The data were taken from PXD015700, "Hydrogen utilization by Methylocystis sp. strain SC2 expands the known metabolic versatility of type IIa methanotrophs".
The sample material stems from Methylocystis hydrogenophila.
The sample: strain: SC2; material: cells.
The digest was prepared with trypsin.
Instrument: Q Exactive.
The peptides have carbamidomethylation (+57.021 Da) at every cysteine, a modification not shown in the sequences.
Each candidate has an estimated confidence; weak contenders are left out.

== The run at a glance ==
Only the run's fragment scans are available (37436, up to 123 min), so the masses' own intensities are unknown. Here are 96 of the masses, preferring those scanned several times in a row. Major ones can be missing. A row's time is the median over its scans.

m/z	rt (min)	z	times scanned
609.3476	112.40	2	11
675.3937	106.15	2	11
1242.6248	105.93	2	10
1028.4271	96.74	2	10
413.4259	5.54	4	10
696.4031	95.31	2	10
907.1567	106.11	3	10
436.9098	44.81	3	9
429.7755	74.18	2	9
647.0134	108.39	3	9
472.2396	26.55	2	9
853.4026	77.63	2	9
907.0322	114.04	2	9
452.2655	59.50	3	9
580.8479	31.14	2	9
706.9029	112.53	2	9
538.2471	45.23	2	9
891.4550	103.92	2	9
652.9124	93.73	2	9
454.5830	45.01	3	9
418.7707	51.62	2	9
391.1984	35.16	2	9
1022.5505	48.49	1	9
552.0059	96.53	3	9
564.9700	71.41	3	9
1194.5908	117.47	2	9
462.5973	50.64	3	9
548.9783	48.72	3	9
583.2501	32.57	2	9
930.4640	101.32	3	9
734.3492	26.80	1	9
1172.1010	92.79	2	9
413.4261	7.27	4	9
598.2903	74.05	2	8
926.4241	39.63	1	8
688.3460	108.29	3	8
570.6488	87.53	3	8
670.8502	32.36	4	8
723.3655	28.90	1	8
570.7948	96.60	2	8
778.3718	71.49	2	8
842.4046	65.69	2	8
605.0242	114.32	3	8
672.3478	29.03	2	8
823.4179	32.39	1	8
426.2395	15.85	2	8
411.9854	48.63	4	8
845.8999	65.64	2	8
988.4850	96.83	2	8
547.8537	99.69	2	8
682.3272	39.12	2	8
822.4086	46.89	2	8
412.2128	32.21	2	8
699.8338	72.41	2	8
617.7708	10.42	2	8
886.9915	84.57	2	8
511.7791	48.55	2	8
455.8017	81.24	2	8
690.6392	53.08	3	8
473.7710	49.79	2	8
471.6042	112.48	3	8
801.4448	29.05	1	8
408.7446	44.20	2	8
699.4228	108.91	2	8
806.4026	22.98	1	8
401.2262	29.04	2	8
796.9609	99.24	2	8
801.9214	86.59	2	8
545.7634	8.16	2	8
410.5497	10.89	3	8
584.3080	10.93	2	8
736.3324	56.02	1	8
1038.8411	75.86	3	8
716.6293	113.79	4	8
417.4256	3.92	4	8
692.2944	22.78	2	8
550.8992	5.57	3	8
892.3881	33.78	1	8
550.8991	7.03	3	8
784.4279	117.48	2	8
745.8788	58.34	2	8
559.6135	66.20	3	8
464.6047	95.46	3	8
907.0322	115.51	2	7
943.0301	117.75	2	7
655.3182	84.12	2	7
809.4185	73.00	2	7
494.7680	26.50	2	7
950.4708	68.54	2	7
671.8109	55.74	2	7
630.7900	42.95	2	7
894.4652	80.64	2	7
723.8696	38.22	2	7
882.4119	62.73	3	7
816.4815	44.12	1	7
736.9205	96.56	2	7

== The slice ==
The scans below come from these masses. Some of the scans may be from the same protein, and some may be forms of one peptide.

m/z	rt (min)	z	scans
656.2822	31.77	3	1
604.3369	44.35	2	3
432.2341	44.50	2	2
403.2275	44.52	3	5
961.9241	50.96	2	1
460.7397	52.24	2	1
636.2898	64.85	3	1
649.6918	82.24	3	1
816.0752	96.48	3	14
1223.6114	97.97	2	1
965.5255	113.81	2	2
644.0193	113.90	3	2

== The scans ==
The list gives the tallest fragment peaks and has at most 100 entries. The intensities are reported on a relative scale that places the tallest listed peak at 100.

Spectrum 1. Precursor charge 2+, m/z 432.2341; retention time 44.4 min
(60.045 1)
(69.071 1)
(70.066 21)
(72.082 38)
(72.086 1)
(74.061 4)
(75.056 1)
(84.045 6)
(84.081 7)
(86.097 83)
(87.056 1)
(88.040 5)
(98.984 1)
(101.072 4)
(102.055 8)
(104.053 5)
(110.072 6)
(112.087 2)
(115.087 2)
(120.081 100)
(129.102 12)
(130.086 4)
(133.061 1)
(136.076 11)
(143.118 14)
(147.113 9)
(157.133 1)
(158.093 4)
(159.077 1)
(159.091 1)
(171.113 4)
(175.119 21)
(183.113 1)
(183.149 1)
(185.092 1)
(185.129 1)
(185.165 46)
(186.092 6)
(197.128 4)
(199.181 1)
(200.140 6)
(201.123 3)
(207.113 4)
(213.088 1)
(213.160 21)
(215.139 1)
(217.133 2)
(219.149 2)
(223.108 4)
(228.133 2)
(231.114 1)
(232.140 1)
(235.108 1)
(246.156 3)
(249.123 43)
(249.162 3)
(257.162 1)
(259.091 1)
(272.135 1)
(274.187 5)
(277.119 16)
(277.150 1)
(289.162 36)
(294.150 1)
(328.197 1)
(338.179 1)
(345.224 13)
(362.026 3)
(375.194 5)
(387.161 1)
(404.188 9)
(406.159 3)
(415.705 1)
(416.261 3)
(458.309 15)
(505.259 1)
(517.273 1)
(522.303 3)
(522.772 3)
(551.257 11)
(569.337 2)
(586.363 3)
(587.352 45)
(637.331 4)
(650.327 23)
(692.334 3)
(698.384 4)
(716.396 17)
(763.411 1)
Explained peaks: 175.12 -> y1, 274.19 -> y2, 345.22 -> y3, 458.31 -> y4, 587.35 -> y5, 716.40 -> y6, 277.12 -> b2, 406.16 -> b3, 158.09 -> y1-17, 257.16 -> y2-17, 328.20 -> y3-17, 569.34 -> y5-18, 698.38 -> y6-18, 249.12 -> a2, 143.12 -> int. AV-28, 157.13 -> int. LA-28, 171.11 -> int. AV, 185.13 -> int. LA, 259.09 -> int. EE, 72.08 -> imm. V, 84.05 -> imm. E-18, 86.10 -> imm. L/I, 102.06 -> imm. E, 112.09 -> imm. R-17, 120.08 -> imm. F
What it could be:
1. FEELAVR (prob. 0.99)

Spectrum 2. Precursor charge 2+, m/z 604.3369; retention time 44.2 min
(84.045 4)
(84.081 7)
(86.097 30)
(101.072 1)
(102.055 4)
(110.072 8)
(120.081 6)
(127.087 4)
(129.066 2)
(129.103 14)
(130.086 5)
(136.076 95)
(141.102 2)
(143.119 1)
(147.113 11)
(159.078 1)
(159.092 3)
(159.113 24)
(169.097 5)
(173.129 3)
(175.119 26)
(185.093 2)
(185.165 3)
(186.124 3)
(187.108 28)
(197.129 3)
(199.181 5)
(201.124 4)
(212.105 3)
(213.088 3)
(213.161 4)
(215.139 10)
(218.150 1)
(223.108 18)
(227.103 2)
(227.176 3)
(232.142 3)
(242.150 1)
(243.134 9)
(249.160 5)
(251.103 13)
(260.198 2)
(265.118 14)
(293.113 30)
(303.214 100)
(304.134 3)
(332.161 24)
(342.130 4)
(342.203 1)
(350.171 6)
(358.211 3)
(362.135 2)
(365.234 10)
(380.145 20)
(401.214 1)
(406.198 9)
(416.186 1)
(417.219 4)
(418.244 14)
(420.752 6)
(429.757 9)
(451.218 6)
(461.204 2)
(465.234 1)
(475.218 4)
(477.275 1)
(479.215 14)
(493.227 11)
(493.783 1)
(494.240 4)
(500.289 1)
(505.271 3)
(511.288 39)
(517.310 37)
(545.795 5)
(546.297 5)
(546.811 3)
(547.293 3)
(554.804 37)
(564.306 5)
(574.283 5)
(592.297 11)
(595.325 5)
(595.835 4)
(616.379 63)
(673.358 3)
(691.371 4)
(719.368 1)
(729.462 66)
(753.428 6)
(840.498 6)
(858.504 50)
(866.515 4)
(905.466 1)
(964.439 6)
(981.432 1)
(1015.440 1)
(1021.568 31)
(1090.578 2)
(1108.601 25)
Explained peaks: 175.12 -> y1, 303.21 -> y2, 418.24 -> y3, 517.31 -> y4, 616.38 -> y5, 729.46 -> y6, 365.23 -> y6^2, 858.50 -> y7, 429.76 -> y7^2, 1021.57 -> y8, 511.29 -> y8^2, 1108.60 -> y9, 554.80 -> y9^2, 187.11 -> b2, 350.17 -> b3, 479.22 -> b4, 592.30 -> b5, 691.37 -> b6, 905.47 -> b8, 401.21 -> y3-17, 840.50 -> y7-18, 420.75 -> y7-18^2, 545.80 -> y9-18^2, 169.10 -> b2-18, 332.16 -> b3-18, 461.20 -> b4-18, 574.28 -> b5-18, 673.36 -> b6-18, 159.11 -> a2, 451.22 -> a4, 564.31 -> a5, 185.17 -> int. LV-28, 213.16 -> int. LV, 215.14 -> int. EL-28, 223.11 -> int. SY-28, 243.13 -> int. EL, 251.10 -> int. SY, 265.12 -> int. YE-28, 293.11 -> int. YE, 342.20 -> int. ELV, 362.14 -> int. SYE-18, 380.15 -> int. SYE, 406.20 -> int. YEL, 493.23 -> int. SYEL, 84.05 -> imm. E-18, 84.08 -> imm. K-17, 86.10 -> imm. L/I, 102.06 -> imm. E, 136.08 -> imm. Y, 546.30 -> y9-18^2+i
What it could be:
1. VSYELVVDKR (prob. 0.99)

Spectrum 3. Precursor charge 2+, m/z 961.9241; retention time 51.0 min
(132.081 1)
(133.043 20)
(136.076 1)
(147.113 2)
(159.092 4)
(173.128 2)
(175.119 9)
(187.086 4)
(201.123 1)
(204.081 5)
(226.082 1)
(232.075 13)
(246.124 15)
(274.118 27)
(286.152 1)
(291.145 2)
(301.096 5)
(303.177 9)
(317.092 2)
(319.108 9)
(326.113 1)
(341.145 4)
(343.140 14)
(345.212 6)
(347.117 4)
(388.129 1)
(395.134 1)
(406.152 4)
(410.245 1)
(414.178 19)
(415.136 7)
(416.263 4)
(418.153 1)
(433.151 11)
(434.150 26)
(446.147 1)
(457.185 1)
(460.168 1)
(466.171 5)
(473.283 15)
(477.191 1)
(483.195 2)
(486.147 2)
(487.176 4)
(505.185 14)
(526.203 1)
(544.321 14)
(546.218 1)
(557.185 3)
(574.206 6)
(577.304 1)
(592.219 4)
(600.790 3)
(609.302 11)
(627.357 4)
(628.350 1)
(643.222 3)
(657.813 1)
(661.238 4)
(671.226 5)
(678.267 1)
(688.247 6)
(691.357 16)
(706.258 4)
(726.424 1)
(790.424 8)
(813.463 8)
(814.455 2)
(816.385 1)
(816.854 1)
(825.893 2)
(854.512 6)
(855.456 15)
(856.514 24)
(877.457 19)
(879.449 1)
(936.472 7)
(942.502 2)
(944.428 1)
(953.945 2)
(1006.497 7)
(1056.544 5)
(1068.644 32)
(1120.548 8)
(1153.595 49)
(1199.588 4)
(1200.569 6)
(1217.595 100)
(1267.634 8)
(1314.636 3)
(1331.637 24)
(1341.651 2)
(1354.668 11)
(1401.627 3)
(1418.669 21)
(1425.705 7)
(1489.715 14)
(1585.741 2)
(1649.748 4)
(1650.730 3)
Explained peaks: 175.12 -> y1, 303.18 -> y2, 416.26 -> y3, 473.28 -> y4, 544.32 -> y5, 691.36 -> y6, 790.42 -> y7, 877.46 -> y8, 1006.50 -> y9, 1120.55 -> y10, 1217.60 -> y11, 609.30 -> y11^2, 1331.64 -> y12, 1418.67 -> y13, 1489.72 -> y14, 1649.75 -> y15, 274.12 -> b2, 434.15 -> b3, 505.19 -> b4, 592.22 -> b5, 706.26 -> b6, 286.15 -> y2-17, 627.36 -> y6-64, 726.42 -> y7-64, 813.46 -> y8-64, 942.50 -> y9-64, 1056.54 -> y10-64, 1153.60 -> y11-64, 1199.59 -> y11-18, 1200.57 -> y11-17, 577.30 -> y11-64^2, 600.79 -> y11-17^2, 1267.63 -> y12-64, 657.81 -> y12-17^2, 1354.67 -> y13-64, 1425.71 -> y14-64, 1585.74 -> y15-64, 816.85 -> y15-17^2, 487.18 -> b4-18, 574.21 -> b5-18, 688.25 -> b6-18, 246.12 -> a2, 406.15 -> a3, 477.19 -> a4, 678.27 -> a6, 204.08 -> int. CA-28, 232.08 -> int. CA, 301.10 -> int. CAS-18, 319.11 -> int. CAS, 341.15 -> int. PNE, 347.12 -> int. WC, 418.15 -> int. WCA, 433.15 -> int. CASN, 133.04 -> imm. C(cam), 159.09 -> imm. W
What it could be:
1. SWCASNPNESVM(ox)AGLQR (prob. 0.99)

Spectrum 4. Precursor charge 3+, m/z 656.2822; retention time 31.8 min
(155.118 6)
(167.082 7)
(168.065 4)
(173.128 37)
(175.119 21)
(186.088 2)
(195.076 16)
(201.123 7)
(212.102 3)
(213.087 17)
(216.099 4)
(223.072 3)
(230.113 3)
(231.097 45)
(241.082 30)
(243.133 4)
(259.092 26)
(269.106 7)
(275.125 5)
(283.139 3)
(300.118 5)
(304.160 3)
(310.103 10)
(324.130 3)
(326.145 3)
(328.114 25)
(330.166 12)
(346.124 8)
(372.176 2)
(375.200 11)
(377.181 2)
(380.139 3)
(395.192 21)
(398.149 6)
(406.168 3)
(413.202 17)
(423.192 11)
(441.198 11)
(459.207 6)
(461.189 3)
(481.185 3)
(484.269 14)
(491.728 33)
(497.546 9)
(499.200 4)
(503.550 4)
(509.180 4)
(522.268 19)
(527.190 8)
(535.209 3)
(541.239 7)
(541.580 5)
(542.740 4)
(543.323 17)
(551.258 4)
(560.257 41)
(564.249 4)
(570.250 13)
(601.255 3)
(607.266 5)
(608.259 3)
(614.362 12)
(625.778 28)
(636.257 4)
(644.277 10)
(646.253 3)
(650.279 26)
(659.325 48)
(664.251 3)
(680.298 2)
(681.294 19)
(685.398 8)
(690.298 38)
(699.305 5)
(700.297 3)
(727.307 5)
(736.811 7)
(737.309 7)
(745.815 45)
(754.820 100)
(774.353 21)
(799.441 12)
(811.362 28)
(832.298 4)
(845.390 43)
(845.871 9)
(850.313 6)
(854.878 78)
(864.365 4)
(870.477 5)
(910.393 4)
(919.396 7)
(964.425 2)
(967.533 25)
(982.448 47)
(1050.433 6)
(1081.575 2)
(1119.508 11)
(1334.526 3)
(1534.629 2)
Explained peaks: -
What it could be: not identified

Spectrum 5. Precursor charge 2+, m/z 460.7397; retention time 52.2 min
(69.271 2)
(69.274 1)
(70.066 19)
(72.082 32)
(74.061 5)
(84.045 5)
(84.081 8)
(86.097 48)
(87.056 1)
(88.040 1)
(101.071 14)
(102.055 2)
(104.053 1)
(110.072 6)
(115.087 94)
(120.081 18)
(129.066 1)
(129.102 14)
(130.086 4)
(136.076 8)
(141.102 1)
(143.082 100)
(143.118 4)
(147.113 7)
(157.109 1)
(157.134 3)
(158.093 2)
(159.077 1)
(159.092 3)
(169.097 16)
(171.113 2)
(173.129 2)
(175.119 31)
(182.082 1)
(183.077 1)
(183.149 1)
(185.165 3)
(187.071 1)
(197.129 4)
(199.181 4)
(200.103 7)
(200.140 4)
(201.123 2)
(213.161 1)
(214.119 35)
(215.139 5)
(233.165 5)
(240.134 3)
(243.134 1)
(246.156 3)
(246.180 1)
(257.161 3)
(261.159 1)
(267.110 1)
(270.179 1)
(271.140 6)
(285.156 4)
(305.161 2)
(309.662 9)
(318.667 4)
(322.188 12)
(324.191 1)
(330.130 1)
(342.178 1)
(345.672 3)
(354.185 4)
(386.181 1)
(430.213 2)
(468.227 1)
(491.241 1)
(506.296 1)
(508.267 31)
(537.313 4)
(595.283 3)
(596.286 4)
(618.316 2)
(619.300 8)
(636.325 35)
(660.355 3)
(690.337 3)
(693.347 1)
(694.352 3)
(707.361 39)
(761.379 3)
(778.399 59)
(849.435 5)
Explained peaks: 175.12 -> y1, 322.19 -> y2, 508.27 -> y3, 636.33 -> y4, 318.67 -> y4^2, 707.36 -> y5, 354.19 -> y5^2, 778.40 -> y6, 849.44 -> y7, 143.08 -> b2, 214.12 -> b3, 285.16 -> b4, 157.11 -> y1-18, 158.09 -> y1-17, 305.16 -> y2-17, 491.24 -> y3-17, 618.32 -> y4-18, 619.30 -> y4-17, 690.34 -> y5-17, 345.67 -> y5-17^2, 761.38 -> y6-17, 115.09 -> a2, 257.16 -> a4, 200.10 -> int. AQ, 271.14 -> int. AAQ, 342.18 -> int. AAAQ, 386.18 -> int. AQW, 84.05 -> imm. Q-17, 101.07 -> imm. Q, 120.08 -> imm. F, 159.09 -> imm. W
What it could be:
1. AAAAQWFR (prob. 0.99)

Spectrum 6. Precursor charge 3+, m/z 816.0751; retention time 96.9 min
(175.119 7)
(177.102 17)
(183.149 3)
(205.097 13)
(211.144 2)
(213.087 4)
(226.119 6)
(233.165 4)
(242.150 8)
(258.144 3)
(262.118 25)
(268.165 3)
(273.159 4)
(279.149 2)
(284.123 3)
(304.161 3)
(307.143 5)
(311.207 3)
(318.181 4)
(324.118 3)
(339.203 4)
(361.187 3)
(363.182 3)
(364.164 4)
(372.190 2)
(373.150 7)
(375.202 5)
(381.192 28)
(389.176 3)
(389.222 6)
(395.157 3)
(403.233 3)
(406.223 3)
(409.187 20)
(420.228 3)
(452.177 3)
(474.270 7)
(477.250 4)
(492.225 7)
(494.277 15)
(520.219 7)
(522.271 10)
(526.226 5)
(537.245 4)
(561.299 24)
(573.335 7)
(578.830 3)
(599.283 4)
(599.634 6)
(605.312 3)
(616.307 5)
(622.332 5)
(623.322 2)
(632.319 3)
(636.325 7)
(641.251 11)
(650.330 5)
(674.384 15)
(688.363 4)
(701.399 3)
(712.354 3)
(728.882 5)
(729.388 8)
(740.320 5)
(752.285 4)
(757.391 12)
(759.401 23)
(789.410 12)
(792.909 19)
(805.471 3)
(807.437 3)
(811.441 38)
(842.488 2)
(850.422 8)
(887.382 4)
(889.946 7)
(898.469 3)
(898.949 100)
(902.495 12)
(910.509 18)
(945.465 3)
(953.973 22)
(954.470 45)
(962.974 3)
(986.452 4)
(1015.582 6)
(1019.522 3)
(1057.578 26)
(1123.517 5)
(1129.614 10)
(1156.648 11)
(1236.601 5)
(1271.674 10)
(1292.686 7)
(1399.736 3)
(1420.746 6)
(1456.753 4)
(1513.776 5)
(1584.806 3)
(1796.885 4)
Explained peaks: 175.12 -> y1, 304.16 -> y2, 403.23 -> y3, 474.27 -> y4, 561.30 -> y5, 674.38 -> y6, 811.44 -> y7, 406.22 -> y7^2, 910.51 -> y8, 1057.58 -> y9, 1156.65 -> y10, 578.83 -> y10^2, 1271.67 -> y11, 1399.74 -> y12, 1456.75 -> y13, 728.88 -> y13^2, 1513.78 -> y14, 757.39 -> y14^2, 1584.81 -> y15, 792.91 -> y15^2, 850.42 -> y16^2, 1796.89 -> y17, 898.95 -> y17^2, 962.97 -> y18^2, 1019.52 -> y19^2, 205.10 -> b2, 262.12 -> b3, 409.19 -> b4, 522.27 -> b5, 650.33 -> b6, 889.95 -> y17-18^2, 953.97 -> y18-18^2, 954.47 -> y18-17^2, 632.32 -> b6-18, 177.10 -> a2, 381.19 -> a4, 494.28 -> a5, 622.33 -> a6, 213.09 -> int. PD, 226.12 -> int. QP, 242.15 -> int. IQ, 258.14 -> int. SAV, 284.12 -> int. PDA, 318.18 -> int. GFI, 339.20 -> int. IQP, 526.23 -> int. PDAGGQ
What it could be:
1. GFGFIQPDAGGQDVFVHISAVER (prob. 0.99)

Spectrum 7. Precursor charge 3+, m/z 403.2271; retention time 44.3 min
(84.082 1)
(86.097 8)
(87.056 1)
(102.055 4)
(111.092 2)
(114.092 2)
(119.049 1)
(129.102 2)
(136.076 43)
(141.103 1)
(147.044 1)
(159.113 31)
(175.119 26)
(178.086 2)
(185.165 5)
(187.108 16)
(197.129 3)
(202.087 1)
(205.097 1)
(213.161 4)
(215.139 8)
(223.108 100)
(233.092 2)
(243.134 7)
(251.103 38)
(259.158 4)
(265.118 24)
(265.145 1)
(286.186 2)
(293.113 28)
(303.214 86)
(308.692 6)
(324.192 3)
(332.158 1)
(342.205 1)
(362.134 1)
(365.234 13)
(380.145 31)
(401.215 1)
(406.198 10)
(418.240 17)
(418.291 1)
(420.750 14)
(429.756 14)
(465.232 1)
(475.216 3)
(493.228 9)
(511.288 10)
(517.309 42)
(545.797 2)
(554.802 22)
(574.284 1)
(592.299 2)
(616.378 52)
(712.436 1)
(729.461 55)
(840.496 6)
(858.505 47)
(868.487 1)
The same neutral mass as scan 2, at another charge and at about the same time. Shared peaks include that scan's y4, y5, y6, y6^2, y7, y7^2, y8^2 and y9^2.
Explained peaks: 175.12 -> y1, 303.21 -> y2, 418.24 -> y3, 517.31 -> y4, 259.16 -> y4^2, 616.38 -> y5, 308.69 -> y5^2, 729.46 -> y6, 365.23 -> y6^2, 858.51 -> y7, 429.76 -> y7^2, 511.29 -> y8^2, 554.80 -> y9^2, 187.11 -> b2, 592.30 -> b5, 286.19 -> y2-17, 401.22 -> y3-17, 712.44 -> y6-17, 840.50 -> y7-18, 420.75 -> y7-18^2, 545.80 -> y9-18^2, 332.16 -> b3-18, 574.28 -> b5-18, 159.11 -> a2, 185.17 -> int. LV-28, 213.16 -> int. LV, 215.14 -> int. EL-28, 223.11 -> int. SY-28, 233.09 -> int. SY-18, 243.13 -> int. EL, 251.10 -> int. SY, 265.12 -> int. YE-28, 293.11 -> int. YE, 324.19 -> int. ELV-18, 342.21 -> int. ELV, 362.13 -> int. SYE-18, 380.15 -> int. SYE, 406.20 -> int. YEL, 493.23 -> int. SYEL, 84.08 -> imm. K-17, 86.10 -> imm. L/I, 102.06 -> imm. E, 136.08 -> imm. Y
What it could be:
1. VSYELVVDKR (prob. 0.99)

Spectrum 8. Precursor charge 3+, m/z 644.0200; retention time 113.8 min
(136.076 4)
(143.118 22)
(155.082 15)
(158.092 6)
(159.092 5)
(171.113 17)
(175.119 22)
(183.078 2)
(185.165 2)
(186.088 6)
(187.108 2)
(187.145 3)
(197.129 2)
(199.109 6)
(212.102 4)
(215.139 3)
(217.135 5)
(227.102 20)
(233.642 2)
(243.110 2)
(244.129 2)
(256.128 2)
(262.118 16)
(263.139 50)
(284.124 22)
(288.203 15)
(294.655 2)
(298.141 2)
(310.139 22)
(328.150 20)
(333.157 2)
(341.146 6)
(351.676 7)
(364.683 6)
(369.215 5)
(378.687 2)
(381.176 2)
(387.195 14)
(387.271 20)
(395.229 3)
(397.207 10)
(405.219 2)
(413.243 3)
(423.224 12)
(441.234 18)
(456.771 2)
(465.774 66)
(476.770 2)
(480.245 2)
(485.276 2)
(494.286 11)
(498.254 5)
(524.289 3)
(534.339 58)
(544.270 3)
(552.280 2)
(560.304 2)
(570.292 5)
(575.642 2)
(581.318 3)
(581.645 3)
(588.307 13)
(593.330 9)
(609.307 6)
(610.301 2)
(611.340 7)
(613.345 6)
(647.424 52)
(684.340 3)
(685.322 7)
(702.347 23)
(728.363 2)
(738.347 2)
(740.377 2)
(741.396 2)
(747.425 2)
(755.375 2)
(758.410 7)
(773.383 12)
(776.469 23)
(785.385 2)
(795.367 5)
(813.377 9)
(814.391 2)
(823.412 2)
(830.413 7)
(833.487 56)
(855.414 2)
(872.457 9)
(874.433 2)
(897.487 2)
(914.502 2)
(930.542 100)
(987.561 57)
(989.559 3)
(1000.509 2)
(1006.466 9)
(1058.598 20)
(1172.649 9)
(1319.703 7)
Explained peaks: 175.12 -> y1, 288.20 -> y2, 387.27 -> y3, 534.34 -> y4, 647.42 -> y5, 776.47 -> y6, 833.49 -> y7, 930.54 -> y8, 465.77 -> y8^2, 987.56 -> y9, 494.29 -> y9^2, 1058.60 -> y10, 1172.65 -> y11, 1319.70 -> y12, 171.11 -> b2, 397.21 -> b4, 498.25 -> b5, 611.34 -> b6, 758.41 -> b7, 872.46 -> b8, 1000.51 -> b10, 158.09 -> y1-17, 456.77 -> y8-18^2, 485.28 -> y9-18^2, 480.25 -> b5-18, 593.33 -> b6-18, 143.12 -> a2, 369.22 -> a4, 155.08 -> int. GP, 186.09 -> int. NA, 187.15 -> int. TI-28, 197.13 -> int. TI-18, 199.11 -> int. PE-28, 212.10 -> int. GPG, 215.14 -> int. TI, 227.10 -> int. PE, 243.11 -> int. NAG, 262.12 -> int. FN, 284.12 -> int. PGE, 298.14 -> int. APE, 310.14 -> int. PET-18, 328.15 -> int. PET, 333.16 -> int. FNA, 341.15 -> int. GPGE, 441.23 -> int. PETI, 702.35 -> int. PETIFN
What it could be:
1. VAPETIFNAGPGELFVLR (prob. 0.99)

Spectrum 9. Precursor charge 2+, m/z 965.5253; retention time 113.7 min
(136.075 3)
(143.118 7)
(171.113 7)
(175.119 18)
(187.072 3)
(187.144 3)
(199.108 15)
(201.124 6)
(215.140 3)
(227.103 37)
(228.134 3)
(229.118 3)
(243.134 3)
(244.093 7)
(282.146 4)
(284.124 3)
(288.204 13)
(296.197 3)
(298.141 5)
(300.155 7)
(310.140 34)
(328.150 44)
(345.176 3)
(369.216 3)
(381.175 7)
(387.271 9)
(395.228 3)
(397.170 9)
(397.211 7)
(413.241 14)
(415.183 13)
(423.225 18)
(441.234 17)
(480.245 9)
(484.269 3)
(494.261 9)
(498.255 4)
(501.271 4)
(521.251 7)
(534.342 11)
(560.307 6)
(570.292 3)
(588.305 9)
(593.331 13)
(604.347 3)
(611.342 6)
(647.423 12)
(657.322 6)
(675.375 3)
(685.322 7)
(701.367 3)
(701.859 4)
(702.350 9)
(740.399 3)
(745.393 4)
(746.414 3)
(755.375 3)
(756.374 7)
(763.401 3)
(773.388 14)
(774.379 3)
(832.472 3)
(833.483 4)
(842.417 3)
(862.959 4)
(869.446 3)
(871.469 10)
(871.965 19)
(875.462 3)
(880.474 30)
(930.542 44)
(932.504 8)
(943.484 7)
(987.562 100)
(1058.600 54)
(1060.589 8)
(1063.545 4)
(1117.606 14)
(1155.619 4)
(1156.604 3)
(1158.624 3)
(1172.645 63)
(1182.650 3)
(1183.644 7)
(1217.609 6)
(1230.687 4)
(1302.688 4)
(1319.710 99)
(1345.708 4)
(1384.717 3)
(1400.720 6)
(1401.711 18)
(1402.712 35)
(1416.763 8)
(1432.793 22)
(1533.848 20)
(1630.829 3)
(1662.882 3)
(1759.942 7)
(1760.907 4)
The same neutral mass as scan 8, at another charge and at about the same time. Recurring here: scan 8's y4, y5, y7, y8, y9, y10, y11 and y12.
Explained peaks: 175.12 -> y1, 288.20 -> y2, 387.27 -> y3, 534.34 -> y4, 647.42 -> y5, 833.48 -> y7, 930.54 -> y8, 987.56 -> y9, 1058.60 -> y10, 1172.65 -> y11, 1319.71 -> y12, 1432.79 -> y13, 1533.85 -> y14, 1662.88 -> y15, 1759.94 -> y16, 880.47 -> y16^2, 171.11 -> b2, 397.21 -> b4, 498.26 -> b5, 611.34 -> b6, 943.48 -> b9, 1155.62 -> y11-17, 1302.69 -> y12-17, 871.47 -> y16-18^2, 871.97 -> y16-17^2, 480.25 -> b5-18, 593.33 -> b6-18, 740.40 -> b7-18, 143.12 -> a2, 369.22 -> a4, 187.07 -> int. GE, 187.14 -> int. TI-28, 199.11 -> int. PE-28, 215.14 -> int. TI, 227.10 -> int. PE, 243.13 -> int. EL, 282.15 -> int. GEL-18, 284.12 -> int. PGE, 298.14 -> int. APE, 300.16 -> int. GEL, 310.14 -> int. PET-18, 328.15 -> int. PET, 441.23 -> int. PETI, 588.31 -> int. PETIF, 702.35 -> int. PETIFN
What it could be:
1. VAPETIFNAGPGELFVLR (prob. 0.99)

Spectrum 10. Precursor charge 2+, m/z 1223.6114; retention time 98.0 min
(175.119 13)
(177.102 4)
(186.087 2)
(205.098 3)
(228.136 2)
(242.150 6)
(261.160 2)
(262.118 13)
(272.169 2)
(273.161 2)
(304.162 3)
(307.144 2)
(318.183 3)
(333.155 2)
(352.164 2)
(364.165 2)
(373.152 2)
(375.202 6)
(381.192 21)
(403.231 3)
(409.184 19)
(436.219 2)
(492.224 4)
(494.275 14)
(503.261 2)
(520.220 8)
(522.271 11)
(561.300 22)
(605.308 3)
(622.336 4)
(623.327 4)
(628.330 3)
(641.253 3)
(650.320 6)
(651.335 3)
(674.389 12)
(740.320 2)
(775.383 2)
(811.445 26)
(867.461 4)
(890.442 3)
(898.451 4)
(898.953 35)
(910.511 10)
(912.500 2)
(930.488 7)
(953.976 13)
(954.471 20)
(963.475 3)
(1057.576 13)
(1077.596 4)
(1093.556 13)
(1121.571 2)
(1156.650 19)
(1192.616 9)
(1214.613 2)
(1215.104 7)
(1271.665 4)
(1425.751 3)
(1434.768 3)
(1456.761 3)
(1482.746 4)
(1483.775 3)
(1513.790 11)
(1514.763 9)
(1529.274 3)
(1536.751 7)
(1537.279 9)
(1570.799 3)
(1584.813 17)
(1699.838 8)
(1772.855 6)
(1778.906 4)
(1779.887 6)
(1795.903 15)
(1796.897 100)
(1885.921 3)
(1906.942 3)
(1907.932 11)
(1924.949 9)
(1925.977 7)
Same neutral mass as scan 6, in a different charge state. Shared peaks include that scan's y9, y10, y11, y13, y14, y15, y17 and y17^2.
Explained peaks: 175.12 -> y1, 304.16 -> y2, 403.23 -> y3, 561.30 -> y5, 674.39 -> y6, 811.45 -> y7, 910.51 -> y8, 1057.58 -> y9, 1156.65 -> y10, 1271.67 -> y11, 1456.76 -> y13, 1513.79 -> y14, 1584.81 -> y15, 1699.84 -> y16, 1796.90 -> y17, 898.95 -> y17^2, 1924.95 -> y18, 1121.57 -> y21^2, 205.10 -> b2, 262.12 -> b3, 409.18 -> b4, 522.27 -> b5, 650.32 -> b6, 1772.86 -> b17, 1885.92 -> b18, 1778.91 -> y17-18, 1779.89 -> y17-17, 890.44 -> y17-17^2, 1906.94 -> y18-18, 1907.93 -> y18-17, 953.98 -> y18-18^2, 954.47 -> y18-17^2, 177.10 -> a2, 381.19 -> a4, 494.28 -> a5, 622.34 -> a6, 1214.61 -> prec-18^2, 1215.10 -> prec-17^2, 186.09 -> int. GQ, 242.15 -> int. IQ, 261.16 -> int. FI, 318.18 -> int. GFI, 352.16 -> int. FGF
What it could be:
1. GFGFIQPDAGGQDVFVHISAVER (prob. 0.99)

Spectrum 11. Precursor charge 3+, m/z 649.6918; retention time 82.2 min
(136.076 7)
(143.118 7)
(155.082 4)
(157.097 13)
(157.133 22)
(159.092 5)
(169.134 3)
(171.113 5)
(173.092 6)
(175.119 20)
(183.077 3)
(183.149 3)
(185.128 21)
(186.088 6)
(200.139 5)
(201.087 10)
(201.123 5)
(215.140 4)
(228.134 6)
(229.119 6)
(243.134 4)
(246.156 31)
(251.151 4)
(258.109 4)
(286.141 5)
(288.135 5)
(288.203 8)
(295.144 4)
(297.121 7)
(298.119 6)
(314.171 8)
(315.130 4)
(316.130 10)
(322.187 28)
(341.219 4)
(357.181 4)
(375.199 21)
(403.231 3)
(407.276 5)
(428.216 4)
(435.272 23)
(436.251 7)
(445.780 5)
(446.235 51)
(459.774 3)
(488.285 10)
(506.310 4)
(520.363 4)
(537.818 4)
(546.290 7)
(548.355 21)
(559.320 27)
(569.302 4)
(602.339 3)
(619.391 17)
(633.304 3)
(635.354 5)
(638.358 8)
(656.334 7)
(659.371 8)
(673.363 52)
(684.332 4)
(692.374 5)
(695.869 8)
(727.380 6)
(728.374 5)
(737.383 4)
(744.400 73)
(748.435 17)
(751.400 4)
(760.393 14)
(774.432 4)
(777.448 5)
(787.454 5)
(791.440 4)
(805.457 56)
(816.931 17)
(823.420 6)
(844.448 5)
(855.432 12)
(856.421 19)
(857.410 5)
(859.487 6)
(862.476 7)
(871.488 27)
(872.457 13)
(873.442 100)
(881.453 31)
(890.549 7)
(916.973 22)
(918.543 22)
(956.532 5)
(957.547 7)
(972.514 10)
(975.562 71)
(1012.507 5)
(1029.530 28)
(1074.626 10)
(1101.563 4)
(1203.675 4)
Explained peaks: 175.12 -> y1, 246.16 -> y2, 375.20 -> y3, 446.24 -> y4, 559.32 -> y5, 673.36 -> y6, 744.40 -> y7, 873.44 -> y8, 972.51 -> y9, 1029.53 -> y10, 185.13 -> b2, 322.19 -> b3, 435.27 -> b4, 548.36 -> b5, 619.39 -> b6, 748.44 -> b7, 805.46 -> b8, 403.23 -> b8^2, 918.54 -> b9, 459.77 -> b9^2, 975.56 -> b10, 488.29 -> b10^2, 1074.63 -> b11, 537.82 -> b11^2, 1203.68 -> b12, 602.34 -> b12^2, 656.33 -> y6-17, 727.38 -> y7-17, 855.43 -> y8-18, 856.42 -> y8-17, 428.22 -> y8-18^2, 1012.51 -> y10-17, 957.55 -> b10-18, 157.13 -> a2, 407.28 -> a4, 520.36 -> a5, 890.55 -> a9, 143.12 -> int. GL-28, 157.10 -> int. GV, 171.11 -> int. GL, 173.09 -> int. AE-28, 183.08 -> int. AE-18, 186.09 -> int. AN, 200.14 -> int. NL-28, 201.09 -> int. AE, 201.12 -> int. VE-28, 228.13 -> int. NL, 229.12 -> int. VE, 251.15 -> int. HI, 258.11 -> int. AEG, 286.14 -> int. GVE, 297.12 -> int. EAN-18, 314.17 -> int. LAE, 315.13 -> int. EAN
What it could be:
1. LAHILAEGLGVEANLAEAR (prob. 0.99)

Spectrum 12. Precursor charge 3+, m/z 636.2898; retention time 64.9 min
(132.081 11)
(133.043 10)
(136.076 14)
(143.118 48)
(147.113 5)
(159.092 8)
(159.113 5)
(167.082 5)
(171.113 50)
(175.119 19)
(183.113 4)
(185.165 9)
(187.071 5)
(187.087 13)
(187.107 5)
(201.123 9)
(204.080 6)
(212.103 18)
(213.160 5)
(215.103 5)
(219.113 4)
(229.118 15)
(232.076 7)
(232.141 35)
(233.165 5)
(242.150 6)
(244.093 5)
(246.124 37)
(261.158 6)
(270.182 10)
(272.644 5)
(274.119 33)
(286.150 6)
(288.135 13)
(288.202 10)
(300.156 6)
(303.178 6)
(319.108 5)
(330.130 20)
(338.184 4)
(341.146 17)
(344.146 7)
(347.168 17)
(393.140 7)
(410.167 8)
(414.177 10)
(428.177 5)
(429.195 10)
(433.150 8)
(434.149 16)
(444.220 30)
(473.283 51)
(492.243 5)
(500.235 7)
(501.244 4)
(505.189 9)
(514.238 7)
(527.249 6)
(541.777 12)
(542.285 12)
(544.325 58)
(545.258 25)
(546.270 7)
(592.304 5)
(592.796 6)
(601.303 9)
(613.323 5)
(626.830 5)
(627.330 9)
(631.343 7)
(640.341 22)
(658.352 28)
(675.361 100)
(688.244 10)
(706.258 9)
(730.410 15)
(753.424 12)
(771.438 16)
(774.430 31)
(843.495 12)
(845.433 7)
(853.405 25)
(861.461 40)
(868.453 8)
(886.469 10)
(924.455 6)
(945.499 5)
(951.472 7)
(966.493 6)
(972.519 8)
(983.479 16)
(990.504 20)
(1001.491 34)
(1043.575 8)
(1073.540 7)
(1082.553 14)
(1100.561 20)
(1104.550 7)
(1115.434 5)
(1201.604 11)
Against scan 3, the neutral mass is about 15.99 Da lighter. Recurring here: that scan's b2, b3, b4, b6, y1, y2, y4 and y5. Moved by the same mass: that scan's y6 to 675.36, y7 to 774.43, y8 to 861.46, y9 to 990.50, y10 to 1104.55.
Explained peaks: 175.12 -> y1, 303.18 -> y2, 473.28 -> y4, 544.33 -> y5, 675.36 -> y6, 338.18 -> y6^2, 774.43 -> y7, 861.46 -> y8, 990.50 -> y9, 1104.55 -> y10, 1201.60 -> y11, 601.30 -> y11^2, 274.12 -> b2, 434.15 -> b3, 505.19 -> b4, 706.26 -> b6, 286.15 -> y2-17, 592.30 -> y11-18^2, 592.80 -> y11-17^2, 246.12 -> a2, 242.15 -> int. AGL, 319.11 -> int. CAS, 341.15 -> int. PNE, 428.18 -> int. PNES, 433.15 -> int. CASN, 527.25 -> int. PNESV, 133.04 -> imm. C(cam), 159.09 -> imm. W
What it could be:
1. SWCASNPNESVMAGLQR (prob. 0.99)

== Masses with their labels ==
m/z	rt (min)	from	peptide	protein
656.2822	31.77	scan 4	unknown	-
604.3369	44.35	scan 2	VSYELVVDKR	Cold-shock protein (A0A3G8M5U5)
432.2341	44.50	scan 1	FEELAVR	Carbonic anhydrase (A0A3G8M8P6)
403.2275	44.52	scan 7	VSYELVVDKR	Cold-shock protein (A0A3G8M5U5)
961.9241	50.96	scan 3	SWCASNPNESVM(ox)AGLQR	HdeA/HdeB family protein (A0A3G8M5X2)
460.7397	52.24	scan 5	AAAAQWFR	Sel1 repeat family protein (A0ABX6EMR5)
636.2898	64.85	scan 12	SWCASNPNESVMAGLQR	HdeA/HdeB family protein (A0A3G8M5X2)
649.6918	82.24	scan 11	LAHILAEGLGVEANLAEAR	a variant or close relative of Sel1 repeat family protein (A0ABX6EMR5)
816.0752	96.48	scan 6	GFGFIQPDAGGQDVFVHISAVER	Cold-shock protein (A0A3G8M5U5)
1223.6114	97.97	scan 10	GFGFIQPDAGGQDVFVHISAVER	Cold-shock protein (A0A3G8M5U5)
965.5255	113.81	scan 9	VAPETIFNAGPGELFVLR	Carbonic anhydrase (A0A3G8M8P6)
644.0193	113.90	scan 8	VAPETIFNAGPGELFVLR	Carbonic anhydrase (A0A3G8M8P6)

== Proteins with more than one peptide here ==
- Scans 1, 8 and 9: 2 peptides of Carbonic anhydrase (EHO51_14670, A0A3G8M8P6, Methylocystis rosea). These scans cover residues 36-42 and 58-75 of its 238 residues.
- Scans 2, 6, 7 and 10: 2 peptides of Cold-shock protein (EHO51_08455, A0A3G8M5U5, Methylocystis rosea). These scans cover residues 14-36 and 48-57 of its 70 residues.
- Scans 5 and 11: 2 peptides of Sel1 repeat family protein (F7D13_09960, A0ABX6EMR5, Methylocystis rosea) or of its close relatives.